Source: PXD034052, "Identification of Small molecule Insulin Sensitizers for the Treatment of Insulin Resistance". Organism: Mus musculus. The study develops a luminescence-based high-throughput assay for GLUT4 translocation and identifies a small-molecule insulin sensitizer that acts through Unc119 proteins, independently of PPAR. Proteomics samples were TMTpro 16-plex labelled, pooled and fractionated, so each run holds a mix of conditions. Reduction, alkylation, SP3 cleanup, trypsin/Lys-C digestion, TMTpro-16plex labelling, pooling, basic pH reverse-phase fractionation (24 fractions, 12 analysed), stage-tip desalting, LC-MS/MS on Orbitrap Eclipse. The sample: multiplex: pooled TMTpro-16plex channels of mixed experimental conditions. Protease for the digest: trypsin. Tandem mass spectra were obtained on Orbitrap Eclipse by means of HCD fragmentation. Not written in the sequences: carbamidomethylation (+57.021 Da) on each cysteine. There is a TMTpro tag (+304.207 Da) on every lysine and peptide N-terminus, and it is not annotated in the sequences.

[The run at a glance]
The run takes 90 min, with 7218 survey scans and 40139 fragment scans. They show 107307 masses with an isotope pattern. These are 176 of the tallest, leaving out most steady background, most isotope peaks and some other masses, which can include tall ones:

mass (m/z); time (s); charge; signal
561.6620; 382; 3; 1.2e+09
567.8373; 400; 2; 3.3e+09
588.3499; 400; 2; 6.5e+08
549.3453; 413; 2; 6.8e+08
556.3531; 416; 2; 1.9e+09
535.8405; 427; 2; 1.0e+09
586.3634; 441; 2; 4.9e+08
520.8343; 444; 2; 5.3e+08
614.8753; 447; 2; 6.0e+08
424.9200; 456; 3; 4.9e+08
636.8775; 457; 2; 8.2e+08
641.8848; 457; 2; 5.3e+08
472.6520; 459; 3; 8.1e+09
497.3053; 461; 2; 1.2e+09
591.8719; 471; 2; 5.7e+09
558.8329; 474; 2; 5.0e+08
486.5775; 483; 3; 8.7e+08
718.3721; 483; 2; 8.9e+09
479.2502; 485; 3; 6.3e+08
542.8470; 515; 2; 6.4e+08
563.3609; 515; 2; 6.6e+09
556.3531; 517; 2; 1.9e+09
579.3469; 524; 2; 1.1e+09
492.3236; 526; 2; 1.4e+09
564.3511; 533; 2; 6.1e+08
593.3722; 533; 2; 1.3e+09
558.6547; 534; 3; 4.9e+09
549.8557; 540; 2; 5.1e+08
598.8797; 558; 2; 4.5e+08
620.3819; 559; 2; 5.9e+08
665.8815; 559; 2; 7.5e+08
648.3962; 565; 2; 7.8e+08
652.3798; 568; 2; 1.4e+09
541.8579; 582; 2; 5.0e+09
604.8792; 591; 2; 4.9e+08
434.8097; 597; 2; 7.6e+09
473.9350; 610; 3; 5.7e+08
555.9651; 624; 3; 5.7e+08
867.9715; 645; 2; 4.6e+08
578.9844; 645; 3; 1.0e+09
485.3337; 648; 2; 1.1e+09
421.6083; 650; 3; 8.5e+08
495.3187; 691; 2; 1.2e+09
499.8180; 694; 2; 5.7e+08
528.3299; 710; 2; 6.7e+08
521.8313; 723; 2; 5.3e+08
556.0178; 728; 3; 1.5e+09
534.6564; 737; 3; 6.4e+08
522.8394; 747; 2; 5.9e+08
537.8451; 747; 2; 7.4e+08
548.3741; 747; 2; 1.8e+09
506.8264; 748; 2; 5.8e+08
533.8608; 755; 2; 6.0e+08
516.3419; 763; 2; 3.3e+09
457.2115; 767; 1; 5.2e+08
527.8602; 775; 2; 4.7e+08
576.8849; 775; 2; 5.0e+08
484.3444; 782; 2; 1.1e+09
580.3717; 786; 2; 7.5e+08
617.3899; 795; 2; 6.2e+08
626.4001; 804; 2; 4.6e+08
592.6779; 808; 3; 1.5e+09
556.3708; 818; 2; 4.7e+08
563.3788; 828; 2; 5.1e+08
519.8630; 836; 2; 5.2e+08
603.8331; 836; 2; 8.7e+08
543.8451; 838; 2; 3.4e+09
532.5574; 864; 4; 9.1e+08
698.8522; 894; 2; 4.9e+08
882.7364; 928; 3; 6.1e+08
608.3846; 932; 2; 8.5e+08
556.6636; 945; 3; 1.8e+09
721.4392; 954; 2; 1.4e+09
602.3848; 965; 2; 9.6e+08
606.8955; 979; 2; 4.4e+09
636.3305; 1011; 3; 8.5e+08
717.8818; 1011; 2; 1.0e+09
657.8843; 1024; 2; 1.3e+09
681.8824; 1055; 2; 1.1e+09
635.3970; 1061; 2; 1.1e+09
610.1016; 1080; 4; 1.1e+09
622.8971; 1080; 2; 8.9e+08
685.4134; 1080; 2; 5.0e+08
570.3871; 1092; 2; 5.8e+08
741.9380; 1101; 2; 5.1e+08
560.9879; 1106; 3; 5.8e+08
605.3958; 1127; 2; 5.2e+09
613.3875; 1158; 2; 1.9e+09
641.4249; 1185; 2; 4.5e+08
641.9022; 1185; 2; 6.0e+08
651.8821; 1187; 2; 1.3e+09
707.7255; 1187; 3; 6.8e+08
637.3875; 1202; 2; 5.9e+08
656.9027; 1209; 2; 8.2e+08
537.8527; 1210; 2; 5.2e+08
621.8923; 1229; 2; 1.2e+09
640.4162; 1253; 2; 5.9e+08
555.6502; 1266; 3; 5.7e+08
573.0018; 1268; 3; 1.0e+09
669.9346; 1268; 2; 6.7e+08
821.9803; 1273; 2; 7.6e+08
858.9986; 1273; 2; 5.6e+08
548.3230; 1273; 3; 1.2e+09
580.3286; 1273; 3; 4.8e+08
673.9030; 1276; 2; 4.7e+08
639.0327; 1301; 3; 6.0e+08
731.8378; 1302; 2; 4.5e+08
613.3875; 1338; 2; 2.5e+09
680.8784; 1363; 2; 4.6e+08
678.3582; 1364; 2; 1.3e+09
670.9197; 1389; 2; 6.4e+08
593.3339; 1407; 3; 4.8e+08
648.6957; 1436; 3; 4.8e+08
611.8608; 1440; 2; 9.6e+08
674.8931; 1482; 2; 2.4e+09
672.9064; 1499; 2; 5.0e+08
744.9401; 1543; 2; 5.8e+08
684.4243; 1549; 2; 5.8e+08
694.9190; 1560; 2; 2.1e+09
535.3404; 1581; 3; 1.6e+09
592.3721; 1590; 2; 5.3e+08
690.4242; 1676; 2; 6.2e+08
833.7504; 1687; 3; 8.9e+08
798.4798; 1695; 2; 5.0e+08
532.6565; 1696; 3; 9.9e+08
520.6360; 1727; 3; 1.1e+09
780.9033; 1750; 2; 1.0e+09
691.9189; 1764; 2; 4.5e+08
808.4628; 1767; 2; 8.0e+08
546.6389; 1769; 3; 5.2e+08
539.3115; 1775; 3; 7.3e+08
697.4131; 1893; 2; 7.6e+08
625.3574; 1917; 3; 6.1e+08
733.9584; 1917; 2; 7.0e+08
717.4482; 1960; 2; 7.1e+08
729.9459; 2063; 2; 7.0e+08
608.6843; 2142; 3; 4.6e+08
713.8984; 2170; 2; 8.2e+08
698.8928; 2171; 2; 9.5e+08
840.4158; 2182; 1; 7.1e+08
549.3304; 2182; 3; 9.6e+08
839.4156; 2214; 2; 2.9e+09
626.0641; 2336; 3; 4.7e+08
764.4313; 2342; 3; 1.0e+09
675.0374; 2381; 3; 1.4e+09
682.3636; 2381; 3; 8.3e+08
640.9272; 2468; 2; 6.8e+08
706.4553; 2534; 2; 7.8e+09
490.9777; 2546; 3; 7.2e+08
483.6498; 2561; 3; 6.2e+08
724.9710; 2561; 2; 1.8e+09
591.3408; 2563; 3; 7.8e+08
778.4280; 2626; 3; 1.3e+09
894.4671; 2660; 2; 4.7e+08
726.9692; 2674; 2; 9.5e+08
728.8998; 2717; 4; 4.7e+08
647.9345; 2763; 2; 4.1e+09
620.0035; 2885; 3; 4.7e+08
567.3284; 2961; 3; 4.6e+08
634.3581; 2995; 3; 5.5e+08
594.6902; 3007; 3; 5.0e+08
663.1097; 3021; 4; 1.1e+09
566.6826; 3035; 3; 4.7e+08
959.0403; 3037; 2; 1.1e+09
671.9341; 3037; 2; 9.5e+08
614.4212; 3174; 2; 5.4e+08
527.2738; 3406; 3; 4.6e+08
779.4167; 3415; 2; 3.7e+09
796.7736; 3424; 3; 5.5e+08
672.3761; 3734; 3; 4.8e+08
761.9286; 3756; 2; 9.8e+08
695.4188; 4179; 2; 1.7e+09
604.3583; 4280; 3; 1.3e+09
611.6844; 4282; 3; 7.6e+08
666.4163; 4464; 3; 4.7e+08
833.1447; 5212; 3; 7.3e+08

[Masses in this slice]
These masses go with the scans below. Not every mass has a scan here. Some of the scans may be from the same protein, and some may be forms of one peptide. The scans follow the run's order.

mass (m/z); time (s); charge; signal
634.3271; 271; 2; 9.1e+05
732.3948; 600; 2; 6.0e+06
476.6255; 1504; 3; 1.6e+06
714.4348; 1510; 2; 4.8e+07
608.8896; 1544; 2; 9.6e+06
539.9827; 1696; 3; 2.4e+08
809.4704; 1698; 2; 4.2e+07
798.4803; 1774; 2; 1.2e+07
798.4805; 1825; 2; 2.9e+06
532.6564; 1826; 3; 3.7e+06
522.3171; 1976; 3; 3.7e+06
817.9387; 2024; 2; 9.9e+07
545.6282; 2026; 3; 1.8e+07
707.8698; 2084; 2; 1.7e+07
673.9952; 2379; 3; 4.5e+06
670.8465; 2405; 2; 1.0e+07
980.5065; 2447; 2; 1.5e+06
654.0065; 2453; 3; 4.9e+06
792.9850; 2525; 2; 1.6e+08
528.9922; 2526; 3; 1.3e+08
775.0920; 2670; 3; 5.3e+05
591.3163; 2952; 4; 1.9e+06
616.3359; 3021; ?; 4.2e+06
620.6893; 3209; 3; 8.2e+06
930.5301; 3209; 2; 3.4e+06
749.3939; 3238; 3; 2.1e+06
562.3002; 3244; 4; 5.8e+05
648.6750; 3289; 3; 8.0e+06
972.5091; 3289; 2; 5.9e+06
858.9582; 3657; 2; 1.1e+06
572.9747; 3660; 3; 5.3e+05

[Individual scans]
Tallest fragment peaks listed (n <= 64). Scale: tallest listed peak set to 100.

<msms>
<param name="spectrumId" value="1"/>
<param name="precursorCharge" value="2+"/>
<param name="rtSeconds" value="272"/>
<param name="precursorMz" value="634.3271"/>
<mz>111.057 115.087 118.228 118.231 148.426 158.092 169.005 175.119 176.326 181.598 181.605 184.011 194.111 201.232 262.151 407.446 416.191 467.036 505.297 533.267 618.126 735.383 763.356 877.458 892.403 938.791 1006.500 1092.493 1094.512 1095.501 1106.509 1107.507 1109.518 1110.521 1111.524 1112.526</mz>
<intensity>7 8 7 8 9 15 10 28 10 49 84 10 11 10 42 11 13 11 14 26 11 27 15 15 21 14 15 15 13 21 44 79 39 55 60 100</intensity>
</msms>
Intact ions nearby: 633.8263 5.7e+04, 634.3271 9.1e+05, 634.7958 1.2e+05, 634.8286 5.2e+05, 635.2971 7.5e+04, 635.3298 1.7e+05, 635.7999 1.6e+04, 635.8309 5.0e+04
Leading candidate: AETEAAESR, probability 0.99
From: Calmin (Clmn, Q8C5W0)
Fragment matches:
- 158.092: y1-NH3
- 175.119: y1
- 262.151: y2
- 505.297: b2
- 533.267: y5
- 735.383: b4
- 763.356: y7
- 877.458: b6
- 892.403: y8
- 1006.500: b7

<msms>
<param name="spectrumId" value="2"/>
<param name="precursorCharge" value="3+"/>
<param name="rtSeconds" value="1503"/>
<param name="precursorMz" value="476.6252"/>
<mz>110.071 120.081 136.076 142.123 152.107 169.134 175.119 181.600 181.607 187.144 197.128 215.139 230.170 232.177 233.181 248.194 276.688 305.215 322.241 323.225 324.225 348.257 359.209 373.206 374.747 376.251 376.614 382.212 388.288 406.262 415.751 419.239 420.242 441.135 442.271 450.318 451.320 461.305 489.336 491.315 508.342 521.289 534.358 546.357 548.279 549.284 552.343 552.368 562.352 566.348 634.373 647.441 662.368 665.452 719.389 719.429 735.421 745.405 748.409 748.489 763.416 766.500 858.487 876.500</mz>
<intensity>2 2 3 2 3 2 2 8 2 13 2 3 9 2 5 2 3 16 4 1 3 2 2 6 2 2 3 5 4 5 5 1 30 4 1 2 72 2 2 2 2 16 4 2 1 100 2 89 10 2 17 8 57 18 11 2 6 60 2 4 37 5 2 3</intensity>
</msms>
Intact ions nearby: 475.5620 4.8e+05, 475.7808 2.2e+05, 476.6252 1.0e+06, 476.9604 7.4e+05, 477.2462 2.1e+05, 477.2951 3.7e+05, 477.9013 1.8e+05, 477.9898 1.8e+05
Leading candidate: DELTLTK, probability 0.99
From: Keratin, type I cytoskeletal 10 (KRT10, P13645, Homo sapiens) (or a close relative), a common contaminant
Fragment matches:
- 187.144: int(LT-CO)
- 197.128: int(LT-H2O)
- 215.139: int(LT)
- 276.688: y2 2+
- 305.215: cleaved tag
- 324.225: y3-H2O 2+
- 374.747: y4-H2O 2+
- 420.242: b1
- 451.320: y1
- 521.289: a2
- 534.358: y2-H2O
- 549.284: b2
- 552.368: y2
- 634.373: a3
- 647.441: y3-H2O
- 662.368: b3
- 665.452: y3
- 735.421: a4
- 745.405: b4-H2O
- 748.489: y4-H2O
- 763.416: b4
- 766.500: y4
- 858.487: b5-H2O
- 876.500: b5

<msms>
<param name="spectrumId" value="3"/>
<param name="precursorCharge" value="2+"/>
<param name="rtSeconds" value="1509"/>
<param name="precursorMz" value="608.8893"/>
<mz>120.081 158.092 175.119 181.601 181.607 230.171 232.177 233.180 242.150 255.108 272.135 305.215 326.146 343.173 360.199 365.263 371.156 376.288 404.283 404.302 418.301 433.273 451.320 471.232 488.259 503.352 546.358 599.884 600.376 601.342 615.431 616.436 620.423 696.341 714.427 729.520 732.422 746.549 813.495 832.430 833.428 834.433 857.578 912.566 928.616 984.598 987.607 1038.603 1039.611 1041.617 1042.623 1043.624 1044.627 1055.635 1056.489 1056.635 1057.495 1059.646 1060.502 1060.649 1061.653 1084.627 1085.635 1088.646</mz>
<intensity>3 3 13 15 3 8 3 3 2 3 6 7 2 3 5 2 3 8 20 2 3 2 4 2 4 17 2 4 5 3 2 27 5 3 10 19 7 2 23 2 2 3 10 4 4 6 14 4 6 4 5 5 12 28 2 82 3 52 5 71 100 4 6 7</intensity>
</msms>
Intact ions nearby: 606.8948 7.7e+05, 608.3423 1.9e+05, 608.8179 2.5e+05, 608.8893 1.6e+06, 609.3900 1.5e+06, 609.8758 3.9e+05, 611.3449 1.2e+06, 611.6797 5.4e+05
Leading candidate: VVLLQANR, probability 0.99
From: Annexin A5 (Anxa5, P48036)
Fragment matches:
- 158.092: y1-NH3
- 175.119: y1
- 272.135: y2-NH3
- 305.215: cleaved tag
- 343.173: y3-NH3
- 360.199: y3
- 376.288: a1
- 404.283: b1
- 471.232: y4-NH3
- 488.259: y4
- 503.352: b2
- 599.884: p-H2O 2+
- 600.376: p-NH3 2+
- 601.342: y5
- 616.436: b3
- 714.427: y6
- 729.520: b4
- 813.495: y7
- 857.578: b5
- 928.616: b6

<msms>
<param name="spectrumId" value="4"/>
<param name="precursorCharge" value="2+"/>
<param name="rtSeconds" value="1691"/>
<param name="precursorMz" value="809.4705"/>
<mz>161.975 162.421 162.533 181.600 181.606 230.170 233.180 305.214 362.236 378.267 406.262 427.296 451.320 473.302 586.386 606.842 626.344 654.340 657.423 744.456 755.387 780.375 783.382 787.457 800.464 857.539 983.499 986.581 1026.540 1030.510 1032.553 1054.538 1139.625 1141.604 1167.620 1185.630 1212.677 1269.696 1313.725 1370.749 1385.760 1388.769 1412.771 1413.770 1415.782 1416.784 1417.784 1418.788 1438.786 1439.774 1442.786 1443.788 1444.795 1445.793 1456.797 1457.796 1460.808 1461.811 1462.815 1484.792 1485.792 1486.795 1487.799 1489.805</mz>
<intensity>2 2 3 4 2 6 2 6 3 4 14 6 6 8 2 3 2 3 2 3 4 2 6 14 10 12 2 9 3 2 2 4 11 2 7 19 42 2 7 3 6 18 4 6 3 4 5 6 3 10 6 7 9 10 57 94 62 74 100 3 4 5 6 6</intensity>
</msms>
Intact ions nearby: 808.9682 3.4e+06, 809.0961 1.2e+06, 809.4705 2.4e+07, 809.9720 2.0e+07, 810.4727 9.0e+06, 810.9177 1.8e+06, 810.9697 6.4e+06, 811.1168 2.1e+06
Leading candidate: no peptide assigned

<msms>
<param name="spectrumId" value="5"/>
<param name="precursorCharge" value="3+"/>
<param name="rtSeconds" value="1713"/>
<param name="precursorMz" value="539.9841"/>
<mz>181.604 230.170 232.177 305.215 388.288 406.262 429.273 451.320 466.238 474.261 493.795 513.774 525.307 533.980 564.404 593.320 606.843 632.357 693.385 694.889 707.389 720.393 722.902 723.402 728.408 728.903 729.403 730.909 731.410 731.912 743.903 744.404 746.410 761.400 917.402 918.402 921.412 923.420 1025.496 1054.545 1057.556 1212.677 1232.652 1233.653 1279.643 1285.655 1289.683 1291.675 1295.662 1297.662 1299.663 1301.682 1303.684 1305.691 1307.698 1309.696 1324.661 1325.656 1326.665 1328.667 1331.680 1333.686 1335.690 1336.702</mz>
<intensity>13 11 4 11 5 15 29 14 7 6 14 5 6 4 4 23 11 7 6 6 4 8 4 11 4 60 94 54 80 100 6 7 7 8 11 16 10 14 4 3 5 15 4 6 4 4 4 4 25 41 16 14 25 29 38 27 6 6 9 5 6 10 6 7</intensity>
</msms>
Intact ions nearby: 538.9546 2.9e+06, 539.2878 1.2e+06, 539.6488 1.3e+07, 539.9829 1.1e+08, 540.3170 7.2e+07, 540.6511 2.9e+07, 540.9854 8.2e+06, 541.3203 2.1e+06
Leading candidate: no confident match

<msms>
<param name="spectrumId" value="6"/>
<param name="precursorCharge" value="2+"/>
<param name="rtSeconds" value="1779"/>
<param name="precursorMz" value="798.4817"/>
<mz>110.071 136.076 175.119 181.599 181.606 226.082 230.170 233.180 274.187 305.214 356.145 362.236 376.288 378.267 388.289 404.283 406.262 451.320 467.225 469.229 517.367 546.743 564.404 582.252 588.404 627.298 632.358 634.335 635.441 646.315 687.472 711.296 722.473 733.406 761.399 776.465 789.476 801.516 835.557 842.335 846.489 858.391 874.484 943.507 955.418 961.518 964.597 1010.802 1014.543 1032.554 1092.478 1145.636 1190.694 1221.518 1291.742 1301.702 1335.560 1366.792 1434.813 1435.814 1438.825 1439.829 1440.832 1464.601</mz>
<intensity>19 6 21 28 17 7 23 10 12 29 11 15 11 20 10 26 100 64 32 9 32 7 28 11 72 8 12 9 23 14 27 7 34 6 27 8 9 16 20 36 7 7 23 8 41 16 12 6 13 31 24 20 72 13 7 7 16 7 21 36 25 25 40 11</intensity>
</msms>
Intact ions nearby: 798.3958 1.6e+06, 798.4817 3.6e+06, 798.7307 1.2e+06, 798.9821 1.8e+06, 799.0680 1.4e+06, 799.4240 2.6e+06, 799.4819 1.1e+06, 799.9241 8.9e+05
Leading candidate: TPEELSAIK, probability 0.99
From: Annexin A5 (Anxa5, P48036)
Fragment matches:
- 305.214: cleaved tag
- 356.145: int(PEE)
- 378.267: a1
- 406.262: b1
- 451.320: y1
- 469.229: int(PEEL)
- 564.404: y2
- 627.298: int(PEELSA)
- 632.358: b3
- 635.441: y3
- 722.473: y4
- 733.406: a4
- 761.399: b4
- 789.476: p-H2O 2+
- 835.557: y5
- 846.489: a5
- 874.484: b5
- 943.507: b6-H2O
- 961.518: b6
- 964.597: y6
- 1014.543: b7-H2O
- 1032.554: b7
- 1145.636: b8
- 1190.694: y8

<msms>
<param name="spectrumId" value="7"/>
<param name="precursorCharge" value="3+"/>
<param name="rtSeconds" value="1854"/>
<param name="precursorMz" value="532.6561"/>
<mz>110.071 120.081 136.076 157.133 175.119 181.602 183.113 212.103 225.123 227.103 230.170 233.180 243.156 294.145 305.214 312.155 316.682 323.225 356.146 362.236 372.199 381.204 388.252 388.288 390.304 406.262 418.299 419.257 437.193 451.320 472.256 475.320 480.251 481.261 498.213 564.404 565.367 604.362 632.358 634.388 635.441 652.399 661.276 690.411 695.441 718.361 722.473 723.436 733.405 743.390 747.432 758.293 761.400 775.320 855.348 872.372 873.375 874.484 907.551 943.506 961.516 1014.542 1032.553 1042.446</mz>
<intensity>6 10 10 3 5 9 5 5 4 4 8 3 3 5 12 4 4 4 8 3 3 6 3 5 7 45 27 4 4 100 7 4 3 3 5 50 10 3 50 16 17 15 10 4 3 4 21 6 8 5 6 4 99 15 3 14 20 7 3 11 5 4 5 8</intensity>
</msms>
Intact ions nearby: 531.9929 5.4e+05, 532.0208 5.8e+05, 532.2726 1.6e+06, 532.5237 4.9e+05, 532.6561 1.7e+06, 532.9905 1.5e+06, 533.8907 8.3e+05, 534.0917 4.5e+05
Same neutral mass as scan 6, in a different charge state. Shared peaks include scan 6's b4, b5, b6, b7, y1, y2, y3 and y4.
Leading candidate: TPEELSAIK, probability 0.99
From: Annexin A5 (Anxa5, P48036)
Fragment matches:
- 227.103: int(PE)
- 305.214: cleaved tag
- 356.146: int(PEE)
- 406.262: b1
- 451.320: y1
- 475.320: a2
- 564.404: y2
- 604.362: a3
- 632.358: b3
- 635.441: y3
- 722.473: y4
- 733.405: a4
- 743.390: b4-H2O
- 761.400: b4
- 874.484: b5
- 943.506: b6-H2O
- 961.516: b6
- 1014.542: b7-H2O
- 1032.553: b7

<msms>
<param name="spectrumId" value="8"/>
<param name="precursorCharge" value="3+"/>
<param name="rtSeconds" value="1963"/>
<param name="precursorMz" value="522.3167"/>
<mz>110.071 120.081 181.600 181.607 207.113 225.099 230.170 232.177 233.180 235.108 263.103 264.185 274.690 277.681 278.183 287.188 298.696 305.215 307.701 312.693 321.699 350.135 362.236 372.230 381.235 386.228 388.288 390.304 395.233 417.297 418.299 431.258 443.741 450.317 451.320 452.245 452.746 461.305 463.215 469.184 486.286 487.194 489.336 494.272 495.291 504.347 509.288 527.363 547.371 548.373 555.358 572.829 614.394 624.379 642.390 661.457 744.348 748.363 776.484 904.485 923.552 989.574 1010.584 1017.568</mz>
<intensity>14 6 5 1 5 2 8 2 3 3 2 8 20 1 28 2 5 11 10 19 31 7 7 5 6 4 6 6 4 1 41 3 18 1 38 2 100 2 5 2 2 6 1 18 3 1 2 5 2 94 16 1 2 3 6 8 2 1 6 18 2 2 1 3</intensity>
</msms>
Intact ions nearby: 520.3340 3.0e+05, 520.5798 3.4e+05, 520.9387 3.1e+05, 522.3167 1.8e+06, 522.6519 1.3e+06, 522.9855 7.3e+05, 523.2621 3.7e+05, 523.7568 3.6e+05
Leading candidate: LHSFDLPK, probability 0.99
From: Eukaryotic translation initiation factor 2A (Eif2a, Q8BJW6)
Fragment matches:
- 110.071: immonium H
- 120.081: immonium F
- 207.113: int(SF-CO)
- 225.099: int(HS)
- 235.108: int(SF)
- 263.103: int(FD)
- 274.690: y2 2+
- 278.183: b2 2+
- 305.215: cleaved tag
- 312.693: b3-H2O 2+
- 321.699: b3 2+
- 350.135: int(SFD)
- 386.228: b4-H2O 2+
- 390.304: a1
- 395.233: b4 2+
- 418.299: b1
- 443.741: b5-H2O 2+
- 451.320: y1
- 452.746: b5 2+
- 463.215: int(SFDL)
- 487.194: int(HSFD)
- 509.288: b6 2+
- 527.363: a2
- 548.373: y2
- 555.358: b2
- 614.394: a3
- 624.379: b3-H2O
- 642.390: b3
- 661.457: y3
- 776.484: y4
- 904.485: b5
- 923.552: y5
- 989.574: a6
- 1010.584: y6
- 1017.568: b6

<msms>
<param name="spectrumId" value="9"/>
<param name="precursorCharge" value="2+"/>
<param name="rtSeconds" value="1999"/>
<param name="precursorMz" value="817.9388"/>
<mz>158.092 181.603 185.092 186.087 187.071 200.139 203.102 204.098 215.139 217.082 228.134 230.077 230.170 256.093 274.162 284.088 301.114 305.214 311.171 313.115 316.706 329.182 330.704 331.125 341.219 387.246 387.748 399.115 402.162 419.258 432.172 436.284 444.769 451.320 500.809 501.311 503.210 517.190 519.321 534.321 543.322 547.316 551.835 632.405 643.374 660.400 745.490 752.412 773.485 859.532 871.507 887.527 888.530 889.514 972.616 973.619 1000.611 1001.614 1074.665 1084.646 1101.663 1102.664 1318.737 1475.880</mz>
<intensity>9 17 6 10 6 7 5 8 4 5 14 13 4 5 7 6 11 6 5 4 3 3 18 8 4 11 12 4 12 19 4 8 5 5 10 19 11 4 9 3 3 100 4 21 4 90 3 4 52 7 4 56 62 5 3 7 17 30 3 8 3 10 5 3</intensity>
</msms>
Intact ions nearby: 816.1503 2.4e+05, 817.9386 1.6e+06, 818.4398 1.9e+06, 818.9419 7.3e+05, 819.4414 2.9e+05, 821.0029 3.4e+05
Leading candidate: NQILNLTTDNAN, probability 0.99
From: Keratin, type I cytoskeletal 10 (KRT10, P13645, Homo sapiens) (or a close relative), a common contaminant
Fragment matches:
- 185.092: int(TT-H2O)
- 186.087: y2-H2O
- 187.071: y2-NH3
- 200.139: int(LN-CO)
- 203.102: int(TT)
- 204.098: y2
- 215.139: int(LT)
- 217.082: int(TD)
- 228.134: int(LN)
- 230.077: int(DN)
- 301.114: y3-NH3
- 305.214: cleaved tag
- 311.171: int(NLT-H2O)
- 313.115: int(TDN-H2O)
- 329.182: int(NLT)
- 331.125: int(TDN)
- 341.219: int(ILN)
- 402.162: int(TDNA)
- 419.258: b1
- 432.172: int(TTDN)
- 517.190: y5-NH3
- 519.321: a2
- 547.316: b2
- 632.405: a3
- 643.374: b3-NH3
- 660.400: b3
- 745.490: a4
- 773.485: b4
- 859.532: a5
- 887.527: b5
- 888.530: b5 13C
- 972.616: a6
- 1000.611: b6
- 1101.663: b7

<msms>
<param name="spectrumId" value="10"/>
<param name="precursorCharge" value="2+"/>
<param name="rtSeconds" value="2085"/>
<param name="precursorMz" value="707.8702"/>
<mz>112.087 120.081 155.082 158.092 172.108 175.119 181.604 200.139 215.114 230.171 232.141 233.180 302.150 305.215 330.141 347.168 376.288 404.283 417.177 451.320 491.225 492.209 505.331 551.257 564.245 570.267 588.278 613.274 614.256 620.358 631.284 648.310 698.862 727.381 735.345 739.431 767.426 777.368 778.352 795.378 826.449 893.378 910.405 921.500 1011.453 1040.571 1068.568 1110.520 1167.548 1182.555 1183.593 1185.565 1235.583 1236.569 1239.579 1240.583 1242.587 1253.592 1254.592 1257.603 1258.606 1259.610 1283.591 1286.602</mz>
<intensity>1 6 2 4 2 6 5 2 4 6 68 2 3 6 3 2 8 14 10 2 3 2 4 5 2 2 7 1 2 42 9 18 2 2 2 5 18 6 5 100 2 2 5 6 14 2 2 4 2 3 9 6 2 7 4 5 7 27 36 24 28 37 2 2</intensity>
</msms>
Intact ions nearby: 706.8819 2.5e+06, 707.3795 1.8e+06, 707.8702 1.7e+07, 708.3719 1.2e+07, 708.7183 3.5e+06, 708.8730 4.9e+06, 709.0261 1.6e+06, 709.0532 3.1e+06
Leading candidate: VTDFPGFDGR, probability 0.99
From: Annexin A5 (Anxa5, P48036)
Fragment matches:
- 112.087: immonium R-NH3
- 120.081: immonium F
- 155.082: int(PG)
- 158.092: y1-NH3
- 175.119: y1
- 215.114: y2-NH3
- 232.141: y2
- 302.150: int(FPG)
- 305.215: cleaved tag
- 330.141: y3-NH3
- 347.168: y3
- 376.288: a1
- 404.283: b1
- 417.177: int(DFPG)
- 505.331: b2
- 551.257: y5
- 620.358: b3
- 631.284: y6-NH3
- 648.310: y6
- 698.862: p-H2O 2+
- 739.431: a4
- 767.426: b4
- 777.368: y7-H2O
- 778.352: y7-NH3
- 795.378: y7
- 893.378: y8-NH3
- 910.405: y8
- 921.500: b6
- 1011.453: y9
- 1040.571: a7
- 1068.568: b7
- 1183.593: b8

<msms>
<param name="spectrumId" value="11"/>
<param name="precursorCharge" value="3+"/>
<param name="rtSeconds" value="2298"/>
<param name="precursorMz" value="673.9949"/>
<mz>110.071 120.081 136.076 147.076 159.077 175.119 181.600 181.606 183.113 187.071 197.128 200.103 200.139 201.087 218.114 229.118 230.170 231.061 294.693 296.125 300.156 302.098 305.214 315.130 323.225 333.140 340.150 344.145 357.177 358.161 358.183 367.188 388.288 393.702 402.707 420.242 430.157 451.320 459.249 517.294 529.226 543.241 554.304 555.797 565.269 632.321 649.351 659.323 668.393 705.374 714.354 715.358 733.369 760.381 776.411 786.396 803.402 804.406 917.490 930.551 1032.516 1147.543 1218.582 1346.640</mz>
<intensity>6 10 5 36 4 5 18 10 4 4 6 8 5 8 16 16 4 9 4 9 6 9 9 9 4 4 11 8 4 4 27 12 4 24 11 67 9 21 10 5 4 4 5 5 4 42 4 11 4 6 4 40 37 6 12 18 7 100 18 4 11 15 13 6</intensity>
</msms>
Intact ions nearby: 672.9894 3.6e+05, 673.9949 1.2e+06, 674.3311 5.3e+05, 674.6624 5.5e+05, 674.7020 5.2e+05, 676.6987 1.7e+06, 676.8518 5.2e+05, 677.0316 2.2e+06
Leading candidate: DPDTAIDDAQVELDAQ, probability 0.99
From: Annexin A5 (Anxa5, P48036)
Fragment matches:
- 147.076: y1
- 159.077: int(DA-CO)
- 187.071: int(DA)
- 200.103: y2-H2O
- 201.087: y2-NH3
- 218.114: y2
- 229.118: int(ID)
- 231.061: int(DD)
- 300.156: int(AID)
- 302.098: int(DDA)
- 305.214: cleaved tag
- 315.130: y3-H2O
- 333.140: y3
- 340.150: int(ELD-H2O)
- 344.145: int(IDD)
- 357.177: int(QVE)
- 358.161: int(ELD)
- 420.242: b1
- 430.157: int(DDAQ)
- 517.294: b2
- 632.321: b3
- 705.374: a4
- 715.358: b4-H2O
- 733.369: b4
- 776.411: a5
- 786.396: b5-H2O
- 804.406: b5
- 917.490: b6
- 1032.516: b7
- 1147.543: b8
- 1218.582: b9
- 1346.640: b10

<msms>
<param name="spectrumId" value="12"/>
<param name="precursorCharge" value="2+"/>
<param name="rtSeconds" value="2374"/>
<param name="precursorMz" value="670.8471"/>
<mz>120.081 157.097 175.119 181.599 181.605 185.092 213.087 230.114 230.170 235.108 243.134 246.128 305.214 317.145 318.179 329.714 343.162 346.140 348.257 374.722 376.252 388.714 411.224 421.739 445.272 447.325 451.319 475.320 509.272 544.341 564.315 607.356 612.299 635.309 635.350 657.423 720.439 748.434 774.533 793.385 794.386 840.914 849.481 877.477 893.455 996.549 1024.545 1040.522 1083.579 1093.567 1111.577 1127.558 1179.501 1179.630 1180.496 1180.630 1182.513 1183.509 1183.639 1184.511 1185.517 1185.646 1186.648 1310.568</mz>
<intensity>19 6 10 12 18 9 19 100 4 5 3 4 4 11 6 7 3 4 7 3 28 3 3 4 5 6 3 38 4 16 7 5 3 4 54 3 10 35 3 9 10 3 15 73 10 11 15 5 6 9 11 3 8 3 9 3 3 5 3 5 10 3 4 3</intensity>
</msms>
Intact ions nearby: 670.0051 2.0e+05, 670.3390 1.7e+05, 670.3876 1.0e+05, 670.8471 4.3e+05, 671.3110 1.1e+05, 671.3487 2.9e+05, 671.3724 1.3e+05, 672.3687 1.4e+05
Leading candidate: AVCLEFSPN, probability 0.99
From: Eukaryotic translation initiation factor 2A (Eif2a, Q8BJW6)
Fragment matches:
- 120.081: immonium F
- 157.097: int(SP-CO)
- 185.092: int(SP)
- 213.087: y2-NH3
- 230.114: y2
- 235.108: int(FS)
- 243.134: int(LE)
- 305.214: cleaved tag
- 317.145: y3
- 348.257: a1
- 376.252: b1
- 447.325: a2
- 475.320: b2
- 607.356: a3
- 635.350: b3
- 720.439: a4
- 748.434: b4
- 849.481: a5
- 877.477: b5
- 996.549: a6
- 1024.545: b6
- 1083.579: a7
- 1093.567: b7-H2O
- 1111.577: b7

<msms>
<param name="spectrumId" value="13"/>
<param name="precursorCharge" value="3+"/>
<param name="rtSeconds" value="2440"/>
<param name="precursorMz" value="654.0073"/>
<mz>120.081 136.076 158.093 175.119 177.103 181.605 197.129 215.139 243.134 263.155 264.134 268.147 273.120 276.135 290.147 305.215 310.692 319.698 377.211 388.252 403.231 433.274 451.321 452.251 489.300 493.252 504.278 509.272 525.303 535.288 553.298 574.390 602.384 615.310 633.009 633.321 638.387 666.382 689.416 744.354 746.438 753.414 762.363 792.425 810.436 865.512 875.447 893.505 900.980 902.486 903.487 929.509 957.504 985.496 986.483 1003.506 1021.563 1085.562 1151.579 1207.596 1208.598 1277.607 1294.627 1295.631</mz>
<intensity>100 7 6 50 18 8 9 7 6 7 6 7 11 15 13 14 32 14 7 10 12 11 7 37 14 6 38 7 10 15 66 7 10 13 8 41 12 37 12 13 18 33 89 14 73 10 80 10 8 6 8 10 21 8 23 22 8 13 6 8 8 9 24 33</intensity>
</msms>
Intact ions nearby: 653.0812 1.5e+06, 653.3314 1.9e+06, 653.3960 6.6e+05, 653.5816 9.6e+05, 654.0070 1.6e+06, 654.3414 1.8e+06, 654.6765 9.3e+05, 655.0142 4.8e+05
Leading candidate: M[Oxidation]TISGFQIEETIDR, probability 0.99
From: Annexin A5 (Anxa5, P48036)
Fragment matches:
- 120.081: immonium F
- 158.093: y1-NH3
- 175.119: y1
- 197.129: int(TI-H2O)
- 215.139: int(TI)
- 243.134: int(IE)
- 273.120: y2-NH3
- 276.135: int(FQ)
- 290.147: y2
- 305.215: cleaved tag
- 403.231: y3
- 452.251: b1
- 489.300: b2-CH4SO
- 493.252: y8-H2O 2+
- 504.278: y4
- 525.303: a2
- 535.288: b2-H2O
- 553.298: b2
- 602.384: b3-CH4SO
- 615.310: y5-H2O
- 633.321: y5
- 638.387: a3
- 666.382: b3
- 689.416: b4-CH4SO
- 744.354: y6-H2O
- 746.438: b5-CH4SO
- 753.414: b4
- 762.363: y6
- 792.425: b5-H2O
- 810.436: b5
- 875.447: y7
- 893.505: b6-CH4SO
- 929.509: a6
- 957.504: b6
- 985.496: y8-H2O
- 986.483: y8-NH3
- 1003.506: y8
- 1021.563: b7-CH4SO
- 1085.562: b7
- 1207.596: y10
- 1208.598: y10 13C
- 1277.607: y11-NH3
- 1294.627: y11
- 1295.631: y11 13C

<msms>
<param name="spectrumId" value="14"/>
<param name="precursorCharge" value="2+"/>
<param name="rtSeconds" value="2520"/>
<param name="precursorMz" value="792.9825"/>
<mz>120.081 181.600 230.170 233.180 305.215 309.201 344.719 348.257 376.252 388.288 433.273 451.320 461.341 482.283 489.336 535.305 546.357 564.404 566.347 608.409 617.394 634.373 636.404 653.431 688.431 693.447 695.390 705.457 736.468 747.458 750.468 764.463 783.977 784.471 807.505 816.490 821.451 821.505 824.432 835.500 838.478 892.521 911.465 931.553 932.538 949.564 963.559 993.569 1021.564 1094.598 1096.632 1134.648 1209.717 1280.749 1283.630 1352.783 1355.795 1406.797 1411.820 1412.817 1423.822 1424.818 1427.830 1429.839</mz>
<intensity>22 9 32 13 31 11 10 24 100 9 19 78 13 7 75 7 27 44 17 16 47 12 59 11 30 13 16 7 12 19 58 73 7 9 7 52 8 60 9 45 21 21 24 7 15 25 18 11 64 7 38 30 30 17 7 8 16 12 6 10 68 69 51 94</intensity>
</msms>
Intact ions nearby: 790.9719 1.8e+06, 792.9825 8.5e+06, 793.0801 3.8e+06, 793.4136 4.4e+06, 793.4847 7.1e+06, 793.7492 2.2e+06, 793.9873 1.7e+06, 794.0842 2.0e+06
Leading candidate: ALFQAGELK, probability 0.99
From: Annexin A5 (Anxa5, P48036)
Fragment matches:
- 120.081: immonium F
- 305.215: cleaved tag
- 348.257: a1
- 376.252: b1
- 451.320: y1
- 461.341: a2
- 489.336: b2
- 564.404: y2
- 608.409: a3
- 636.404: b3
- 693.447: y3
- 736.468: a4
- 750.468: y4
- 764.463: b4
- 783.977: p-H2O 2+
- 784.471: p-NH3 2+
- 807.505: a5
- 821.505: y5
- 835.500: b5
- 892.521: b6
- 931.553: y6-H2O
- 932.538: y6-NH3
- 949.564: y6
- 993.569: a7
- 1021.564: b7
- 1096.632: y7
- 1134.648: b8
- 1209.717: y8

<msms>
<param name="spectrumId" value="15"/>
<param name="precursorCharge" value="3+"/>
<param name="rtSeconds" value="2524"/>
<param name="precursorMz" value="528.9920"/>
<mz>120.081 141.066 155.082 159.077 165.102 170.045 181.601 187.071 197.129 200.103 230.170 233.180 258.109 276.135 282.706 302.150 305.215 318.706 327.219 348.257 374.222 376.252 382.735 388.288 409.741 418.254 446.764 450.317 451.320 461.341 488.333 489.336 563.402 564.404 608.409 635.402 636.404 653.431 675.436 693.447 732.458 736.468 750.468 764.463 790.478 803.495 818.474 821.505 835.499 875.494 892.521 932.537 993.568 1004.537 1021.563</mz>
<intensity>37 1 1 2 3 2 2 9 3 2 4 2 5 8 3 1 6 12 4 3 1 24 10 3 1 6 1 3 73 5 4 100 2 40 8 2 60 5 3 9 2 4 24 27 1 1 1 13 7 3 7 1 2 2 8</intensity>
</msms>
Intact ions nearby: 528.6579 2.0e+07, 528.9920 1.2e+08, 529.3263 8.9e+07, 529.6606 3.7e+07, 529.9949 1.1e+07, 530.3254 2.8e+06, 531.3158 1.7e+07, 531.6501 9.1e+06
The same neutral mass as scan 14, at another charge and at about the same time. The peaks in common include scan 14's b5, b6, b7, y1, y2, y3, y4 and y5.
Leading candidate: ALFQAGELK, probability 0.99
From: Annexin A5 (Anxa5, P48036)
Fragment matches:
- 120.081: immonium F
- 159.077: int(GE-CO)
- 187.071: int(GE)
- 200.103: int(QA)
- 258.109: int(AGE)
- 276.135: int(FQ)
- 282.706: y2 2+
- 305.215: cleaved tag
- 348.257: a1
- 376.252: b1
- 451.320: y1
- 461.341: a2
- 489.336: b2
- 564.404: y2
- 608.409: a3
- 636.404: b3
- 675.436: y3-H2O
- 693.447: y3
- 732.458: y4-H2O
- 736.468: a4
- 750.468: y4
- 764.463: b4
- 803.495: y5-H2O
- 818.474: b5-NH3
- 821.505: y5
- 835.499: b5
- 875.494: b6-NH3
- 892.521: b6
- 932.537: y6-NH3
- 993.568: a7
- 1004.537: b7-NH3
- 1021.563: b7

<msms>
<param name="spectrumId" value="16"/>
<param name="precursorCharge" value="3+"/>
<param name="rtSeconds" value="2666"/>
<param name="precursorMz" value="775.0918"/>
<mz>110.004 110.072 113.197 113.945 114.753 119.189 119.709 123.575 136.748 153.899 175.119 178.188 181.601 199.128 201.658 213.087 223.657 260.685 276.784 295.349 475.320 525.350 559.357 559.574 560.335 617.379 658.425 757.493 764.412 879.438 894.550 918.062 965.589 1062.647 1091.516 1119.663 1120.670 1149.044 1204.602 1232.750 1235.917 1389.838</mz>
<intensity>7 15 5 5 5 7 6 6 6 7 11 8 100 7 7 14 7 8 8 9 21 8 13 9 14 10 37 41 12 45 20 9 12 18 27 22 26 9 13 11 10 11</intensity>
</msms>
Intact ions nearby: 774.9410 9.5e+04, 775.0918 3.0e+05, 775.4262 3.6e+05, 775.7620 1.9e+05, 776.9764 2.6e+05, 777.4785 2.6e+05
Leading candidate: GLSSDDPDLGPAHVVTVIAR, probability 0.99
From: Transmembrane protein 43 (Tmem43, Q9DBS1)
Fragment matches:
- 110.072: immonium H
- 175.119: y1
- 213.087: int(DP)
- 475.320: b2
- 559.357: y5
- 560.335: y11 2+
- 658.425: y6
- 757.493: y7
- 764.412: b5
- 879.438: b6
- 894.550: y8
- 965.589: y9
- 1062.647: y10
- 1091.516: b8
- 1119.663: y11
- 1120.670: y11 13C
- 1204.602: b9
- 1232.750: y12

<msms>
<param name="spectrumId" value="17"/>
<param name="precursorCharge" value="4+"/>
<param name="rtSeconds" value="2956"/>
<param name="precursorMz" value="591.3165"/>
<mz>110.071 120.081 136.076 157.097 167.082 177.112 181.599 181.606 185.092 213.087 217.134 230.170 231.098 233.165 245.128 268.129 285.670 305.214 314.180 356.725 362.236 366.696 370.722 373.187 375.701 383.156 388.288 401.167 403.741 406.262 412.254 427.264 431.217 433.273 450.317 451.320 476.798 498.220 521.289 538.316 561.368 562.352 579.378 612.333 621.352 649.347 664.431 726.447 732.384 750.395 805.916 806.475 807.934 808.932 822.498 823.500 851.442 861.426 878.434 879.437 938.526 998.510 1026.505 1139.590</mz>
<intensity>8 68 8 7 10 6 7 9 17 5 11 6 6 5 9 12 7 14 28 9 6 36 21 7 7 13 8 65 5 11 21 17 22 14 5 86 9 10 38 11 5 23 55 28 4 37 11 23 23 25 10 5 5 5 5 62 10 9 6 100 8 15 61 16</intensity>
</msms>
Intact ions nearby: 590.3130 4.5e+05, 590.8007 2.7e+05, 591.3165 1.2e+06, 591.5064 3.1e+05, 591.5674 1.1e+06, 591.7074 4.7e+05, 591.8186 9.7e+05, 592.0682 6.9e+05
Leading candidate: TDQTEFIPSTDPFQK, probability 0.99
From: Coiled-coil domain-containing protein 134 (Ccdc134, Q8C7V8)
Fragment matches:
- 120.081: immonium F
- 157.097: int(PS-CO)
- 167.082: int(PS-H2O)
- 185.092: int(PS)
- 213.087: int(DP)
- 217.134: int(PF-CO)
- 231.098: int(TE)
- 245.128: int(PF)
- 305.214: cleaved tag
- 373.187: int(PFQ)
- 401.167: int(PSTD)
- 403.741: y4-NH3 2+
- 406.262: b1
- 412.254: y4 2+
- 451.320: y1
- 498.220: int(PSTDP)
- 521.289: b2
- 561.368: y2-H2O
- 562.352: y2-NH3
- 579.378: y2
- 612.333: y8 2+
- 621.352: a3
- 649.347: b3
- 726.447: y3
- 732.384: b4-H2O
- 750.395: b4
- 806.475: y4-NH3
- 823.500: y4
- 851.442: a5
- 861.426: b5-H2O
- 879.437: b5
- 938.526: y5
- 998.510: a6
- 1026.505: b6
- 1139.590: b7

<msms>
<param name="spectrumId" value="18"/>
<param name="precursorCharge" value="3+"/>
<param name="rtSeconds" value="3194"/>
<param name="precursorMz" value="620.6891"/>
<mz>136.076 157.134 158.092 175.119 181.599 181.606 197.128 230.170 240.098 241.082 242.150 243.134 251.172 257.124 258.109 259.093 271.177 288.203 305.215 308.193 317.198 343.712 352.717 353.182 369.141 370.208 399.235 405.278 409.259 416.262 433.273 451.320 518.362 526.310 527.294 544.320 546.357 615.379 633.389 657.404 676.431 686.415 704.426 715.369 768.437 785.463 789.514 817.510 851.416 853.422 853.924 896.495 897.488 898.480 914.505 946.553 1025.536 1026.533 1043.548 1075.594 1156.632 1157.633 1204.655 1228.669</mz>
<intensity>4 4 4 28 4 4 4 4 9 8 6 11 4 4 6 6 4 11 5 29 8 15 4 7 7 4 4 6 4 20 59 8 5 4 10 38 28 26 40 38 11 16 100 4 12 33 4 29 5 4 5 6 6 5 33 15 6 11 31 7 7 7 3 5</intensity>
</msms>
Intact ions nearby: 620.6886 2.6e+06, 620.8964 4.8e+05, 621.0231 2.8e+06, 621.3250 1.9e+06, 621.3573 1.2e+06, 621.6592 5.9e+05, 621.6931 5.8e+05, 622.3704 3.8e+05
Leading candidate: QISALEEQLQQIR, probability 0.99
From: Keratin, type I cytoskeletal 10 (KRT10, P13645, Homo sapiens) (or a close relative), a common contaminant
Fragment matches:
- 158.092: y1-NH3
- 175.119: y1
- 240.098: int(EQ-H2O)
- 241.082: int(EE-H2O)
- 242.150: int(QL)
- 243.134: int(LE)
- 257.124: int(QQ)
- 258.109: int(EQ)
- 259.093: int(EE)
- 271.177: y2-NH3
- 288.203: y2
- 305.215: cleaved tag
- 370.208: int(QLQ)
- 399.235: y3-NH3
- 405.278: a1
- 416.262: y3
- 433.273: b1
- 518.362: a2
- 526.310: y4-H2O
- 527.294: y4-NH3
- 544.320: y4
- 546.357: b2
- 615.379: b3-H2O
- 633.389: b3
- 657.404: y5
- 676.431: a4
- 686.415: b4-H2O
- 704.426: b4
- 768.437: y6-NH3
- 785.463: y6
- 789.514: a5
- 817.510: b5
- 896.495: y7-H2O
- 914.505: y7
- 946.553: b6
- 1025.536: y8-H2O
- 1043.548: y8
- 1075.594: b7
- 1156.632: y9
- 1157.633: y9 13C

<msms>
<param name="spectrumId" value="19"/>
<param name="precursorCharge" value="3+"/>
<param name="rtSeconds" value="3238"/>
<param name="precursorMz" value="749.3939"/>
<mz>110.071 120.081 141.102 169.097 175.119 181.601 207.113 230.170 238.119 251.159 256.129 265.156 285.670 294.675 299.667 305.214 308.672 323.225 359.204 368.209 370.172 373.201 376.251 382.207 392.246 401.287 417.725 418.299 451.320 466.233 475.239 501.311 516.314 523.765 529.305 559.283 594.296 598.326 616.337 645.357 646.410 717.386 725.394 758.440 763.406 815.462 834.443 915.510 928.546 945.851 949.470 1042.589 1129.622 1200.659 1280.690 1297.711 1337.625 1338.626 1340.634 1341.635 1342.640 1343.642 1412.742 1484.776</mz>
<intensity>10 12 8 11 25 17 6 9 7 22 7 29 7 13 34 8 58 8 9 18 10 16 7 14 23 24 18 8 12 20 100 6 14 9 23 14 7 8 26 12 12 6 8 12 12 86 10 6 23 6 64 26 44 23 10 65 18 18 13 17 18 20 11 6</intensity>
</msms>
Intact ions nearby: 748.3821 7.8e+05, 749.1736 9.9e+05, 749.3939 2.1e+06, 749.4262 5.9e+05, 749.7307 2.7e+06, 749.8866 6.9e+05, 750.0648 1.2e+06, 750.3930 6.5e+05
Leading candidate: SHSFADPASNLGLEDIIR, probability 0.99
From: Nuclear receptor corepressor 1 (Ncor1, Q60974)
Fragment matches:
- 110.071: immonium H
- 120.081: immonium F
- 141.102: int(PA-CO)
- 169.097: int(PA)
- 175.119: y1
- 238.119: int(PAS-H2O)
- 256.129: int(PAS)
- 265.156: b2 2+
- 299.667: b3-H2O 2+
- 305.214: cleaved tag
- 308.672: b3 2+
- 370.172: int(PASN)
- 373.201: b4-H2O 2+
- 382.207: b4 2+
- 392.246: b1
- 401.287: y3
- 417.725: b5 2+
- 466.233: b6-H2O 2+
- 475.239: b6 2+
- 501.311: a2
- 516.314: y4
- 523.765: b7 2+
- 529.305: b2
- 559.283: b8 2+
- 598.326: b3-H2O
- 616.337: b3
- 645.357: y5
- 758.440: y6
- 763.406: b4
- 815.462: y7
- 834.443: b5
- 928.546: y8
- 949.470: b6
- 1042.589: y9
- 1129.622: y10
- 1200.659: y11
- 1280.690: y12-NH3
- 1297.711: y12
- 1412.742: y13

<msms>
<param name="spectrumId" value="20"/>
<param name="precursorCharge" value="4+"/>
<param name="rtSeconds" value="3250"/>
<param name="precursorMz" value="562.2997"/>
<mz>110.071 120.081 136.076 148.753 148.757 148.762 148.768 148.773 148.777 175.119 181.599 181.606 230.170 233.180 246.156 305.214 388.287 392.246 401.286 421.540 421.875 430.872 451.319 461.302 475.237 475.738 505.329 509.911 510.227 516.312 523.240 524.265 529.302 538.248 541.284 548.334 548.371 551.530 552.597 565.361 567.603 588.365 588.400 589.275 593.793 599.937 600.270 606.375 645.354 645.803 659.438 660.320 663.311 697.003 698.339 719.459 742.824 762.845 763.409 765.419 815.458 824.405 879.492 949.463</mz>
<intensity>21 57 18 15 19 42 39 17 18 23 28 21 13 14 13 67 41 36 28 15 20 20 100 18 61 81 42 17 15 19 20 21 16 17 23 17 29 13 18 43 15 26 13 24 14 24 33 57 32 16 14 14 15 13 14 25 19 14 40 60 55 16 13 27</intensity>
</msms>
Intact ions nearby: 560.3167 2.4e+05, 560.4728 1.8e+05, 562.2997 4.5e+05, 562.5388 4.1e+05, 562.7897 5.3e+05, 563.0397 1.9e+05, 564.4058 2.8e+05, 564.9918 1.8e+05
The same neutral mass as scan 19, at another charge and at about the same time. Shared peaks include that scan's b4, b6, b6 2+, y1, y3, y4, y5 and y7.
Leading candidate: SHSFADPASNLGLEDIIR, probability 0.99
From: Nuclear receptor corepressor 1 (Ncor1, Q60974)
Fragment matches:
- 110.071: immonium H
- 120.081: immonium F
- 175.119: y1
- 305.214: cleaved tag
- 392.246: b1
- 401.286: y3
- 475.237: b6 2+
- 516.312: y4
- 529.302: b2
- 593.793: b9-H2O 2+
- 645.354: y5
- 763.409: b4
- 815.458: y7
- 949.463: b6

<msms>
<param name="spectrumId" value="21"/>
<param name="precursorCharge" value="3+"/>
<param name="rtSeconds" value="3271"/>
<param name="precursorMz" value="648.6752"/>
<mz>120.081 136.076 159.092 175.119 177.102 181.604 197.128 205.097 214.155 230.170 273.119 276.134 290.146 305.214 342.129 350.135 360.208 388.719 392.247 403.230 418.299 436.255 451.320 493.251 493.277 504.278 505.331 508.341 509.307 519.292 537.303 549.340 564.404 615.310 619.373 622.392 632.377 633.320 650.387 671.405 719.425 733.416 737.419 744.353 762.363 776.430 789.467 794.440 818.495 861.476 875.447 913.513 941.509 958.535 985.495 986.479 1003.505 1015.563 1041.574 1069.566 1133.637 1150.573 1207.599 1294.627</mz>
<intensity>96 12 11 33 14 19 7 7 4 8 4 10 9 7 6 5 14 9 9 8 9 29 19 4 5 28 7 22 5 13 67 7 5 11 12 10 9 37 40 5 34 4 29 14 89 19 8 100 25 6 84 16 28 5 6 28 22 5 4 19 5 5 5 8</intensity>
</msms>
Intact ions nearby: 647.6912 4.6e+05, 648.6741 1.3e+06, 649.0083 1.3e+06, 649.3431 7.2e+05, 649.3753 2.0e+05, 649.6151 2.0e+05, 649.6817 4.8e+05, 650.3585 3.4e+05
Against scan 13, this peptide measures about 16.00 Da lighter. Shared peaks include that scan's y3, y4, y5, y6, y7, y8, y10 and y11. Shifted by that mass: that scan's b1 to 436.255, b2 to 537.303, b3 to 650.387, b4 to 737.419, b5 to 794.440.
Leading candidate: MTISGFQIEETIDR, probability 0.99
From: Annexin A5 (Anxa5, P48036)
Fragment matches:
- 120.081: immonium F
- 175.119: y1
- 177.102: int(GF-CO)
- 205.097: int(GF)
- 273.119: y2-NH3
- 276.134: int(FQ)
- 290.146: y2
- 305.214: cleaved tag
- 403.230: y3
- 436.255: b1
- 493.251: y8-H2O 2+
- 504.278: y4
- 509.307: a2
- 519.292: b2-H2O
- 537.303: b2
- 615.310: y5-H2O
- 622.392: a3
- 632.377: b3-H2O
- 633.320: y5
- 650.387: b3
- 737.419: b4
- 744.353: y6-H2O
- 762.363: y6
- 776.430: b5-H2O
- 794.440: b5
- 875.447: y7
- 913.513: a6
- 941.509: b6
- 985.495: y8-H2O
- 986.479: y8-NH3
- 1003.505: y8
- 1041.574: a7
- 1069.566: b7
- 1150.573: y9
- 1207.599: y10
- 1294.627: y11

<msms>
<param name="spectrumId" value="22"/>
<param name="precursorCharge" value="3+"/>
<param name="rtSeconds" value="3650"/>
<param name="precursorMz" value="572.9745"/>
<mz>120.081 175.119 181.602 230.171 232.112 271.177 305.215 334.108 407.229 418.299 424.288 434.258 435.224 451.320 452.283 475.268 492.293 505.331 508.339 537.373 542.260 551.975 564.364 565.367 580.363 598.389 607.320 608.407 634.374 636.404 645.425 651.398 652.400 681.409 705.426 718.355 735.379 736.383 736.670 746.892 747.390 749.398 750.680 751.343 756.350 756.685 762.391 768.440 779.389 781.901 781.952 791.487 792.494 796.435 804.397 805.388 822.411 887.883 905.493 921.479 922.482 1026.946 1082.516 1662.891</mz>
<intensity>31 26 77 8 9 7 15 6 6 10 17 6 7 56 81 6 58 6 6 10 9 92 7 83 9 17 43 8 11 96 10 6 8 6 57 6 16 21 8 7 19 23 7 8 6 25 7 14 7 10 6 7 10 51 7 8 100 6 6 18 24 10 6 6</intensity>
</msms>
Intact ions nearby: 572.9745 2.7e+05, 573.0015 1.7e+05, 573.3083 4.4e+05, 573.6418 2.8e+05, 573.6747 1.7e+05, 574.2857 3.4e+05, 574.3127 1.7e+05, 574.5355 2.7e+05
Leading candidate: FLACVSQDGFLR, probability 0.99
From: WD repeat-containing protein 20 (Wdr20, Q9D5R2)
Fragment matches:
- 120.081: immonium F
- 175.119: y1
- 271.177: y2-NH3
- 305.215: cleaved tag
- 424.288: a1
- 452.283: b1
- 475.268: y4-NH3
- 492.293: y4
- 537.373: a2
- 565.367: b2
- 607.320: y5
- 608.407: a3
- 636.404: b3
- 718.355: y6-NH3
- 735.379: y6
- 768.440: a4
- 796.435: b4
- 804.397: y7-H2O
- 805.388: y7-NH3
- 822.411: y7
- 921.479: y8

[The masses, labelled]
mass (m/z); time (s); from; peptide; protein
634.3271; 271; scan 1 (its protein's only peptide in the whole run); AETEAAESR; Clmn (rests on one peptide)
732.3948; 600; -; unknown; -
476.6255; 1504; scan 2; DELTLTK; KRT10 of Homo sapiens (or a close relative), a contaminant
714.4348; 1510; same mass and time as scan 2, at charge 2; DELTLTK; KRT10 of Homo sapiens (or a close relative), a contaminant
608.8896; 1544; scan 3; VVLLQANR; Anxa5
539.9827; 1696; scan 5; unknown; -
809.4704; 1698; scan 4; unknown; -
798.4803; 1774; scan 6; TPEELSAIK; Anxa5
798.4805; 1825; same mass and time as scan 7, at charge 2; TPEELSAIK; Anxa5
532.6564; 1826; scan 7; TPEELSAIK; Anxa5
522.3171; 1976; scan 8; LHSFDLPK; Eif2a
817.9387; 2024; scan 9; NQILNLTTDNAN; KRT10 of Homo sapiens (or a close relative), a contaminant
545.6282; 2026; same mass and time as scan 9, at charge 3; NQILNLTTDNAN; KRT10 of Homo sapiens (or a close relative), a contaminant
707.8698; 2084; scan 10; VTDFPGFDGR; Anxa5
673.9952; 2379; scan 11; DPDTAIDDAQVELDAQ; Anxa5
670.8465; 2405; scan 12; AVCLEFSPN; Eif2a
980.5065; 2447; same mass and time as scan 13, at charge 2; M[Oxidation]TISGFQIEETIDR; Anxa5
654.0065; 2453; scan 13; M[Oxidation]TISGFQIEETIDR; Anxa5
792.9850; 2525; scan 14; ALFQAGELK; Anxa5
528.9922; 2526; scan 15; ALFQAGELK; Anxa5
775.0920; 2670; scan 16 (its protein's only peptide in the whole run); GLSSDDPDLGPAHVVTVIAR; Tmem43 (rests on one peptide)
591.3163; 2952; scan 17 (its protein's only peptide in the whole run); TDQTEFIPSTDPFQK; Ccdc134 (rests on one peptide)
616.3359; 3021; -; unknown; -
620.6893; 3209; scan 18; QISALEEQLQQIR; KRT10 of Homo sapiens (or a close relative), a contaminant
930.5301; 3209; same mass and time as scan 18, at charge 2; QISALEEQLQQIR; KRT10 of Homo sapiens (or a close relative), a contaminant
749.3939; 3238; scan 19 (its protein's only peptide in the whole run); SHSFADPASNLGLEDIIR; Ncor1 (rests on one peptide)
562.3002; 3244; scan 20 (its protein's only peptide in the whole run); SHSFADPASNLGLEDIIR; Ncor1 (rests on one peptide)
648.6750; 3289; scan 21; MTISGFQIEETIDR; Anxa5
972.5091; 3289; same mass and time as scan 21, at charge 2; MTISGFQIEETIDR; Anxa5
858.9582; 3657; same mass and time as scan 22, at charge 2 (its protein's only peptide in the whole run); FLACVSQDGFLR; Wdr20 (rests on one peptide)
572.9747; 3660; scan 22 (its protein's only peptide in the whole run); FLACVSQDGFLR; Wdr20 (rests on one peptide)

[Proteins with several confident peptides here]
- Scans 2, 9 and 18: 3 peptides of Keratin, type I cytoskeletal 10 (KRT10, P13645, Homo sapiens), a common contaminant. These scans cover residues 208-219, 260-266 and 410-422 of its 584 residues.
- Scans 3, 6, 7, 10, 11, 13, 14, 15 and 21: 6 peptides of Annexin A5 (Anxa5, P48036). These scans cover residues 7-16, 116-124, 152-184 and 212-225 of its 319 residues.
- Scans 8 and 12: 2 peptides of Eukaryotic translation initiation factor 2A (Eif2a, Q8BJW6). These scans cover residues 70-86 of its 581 residues.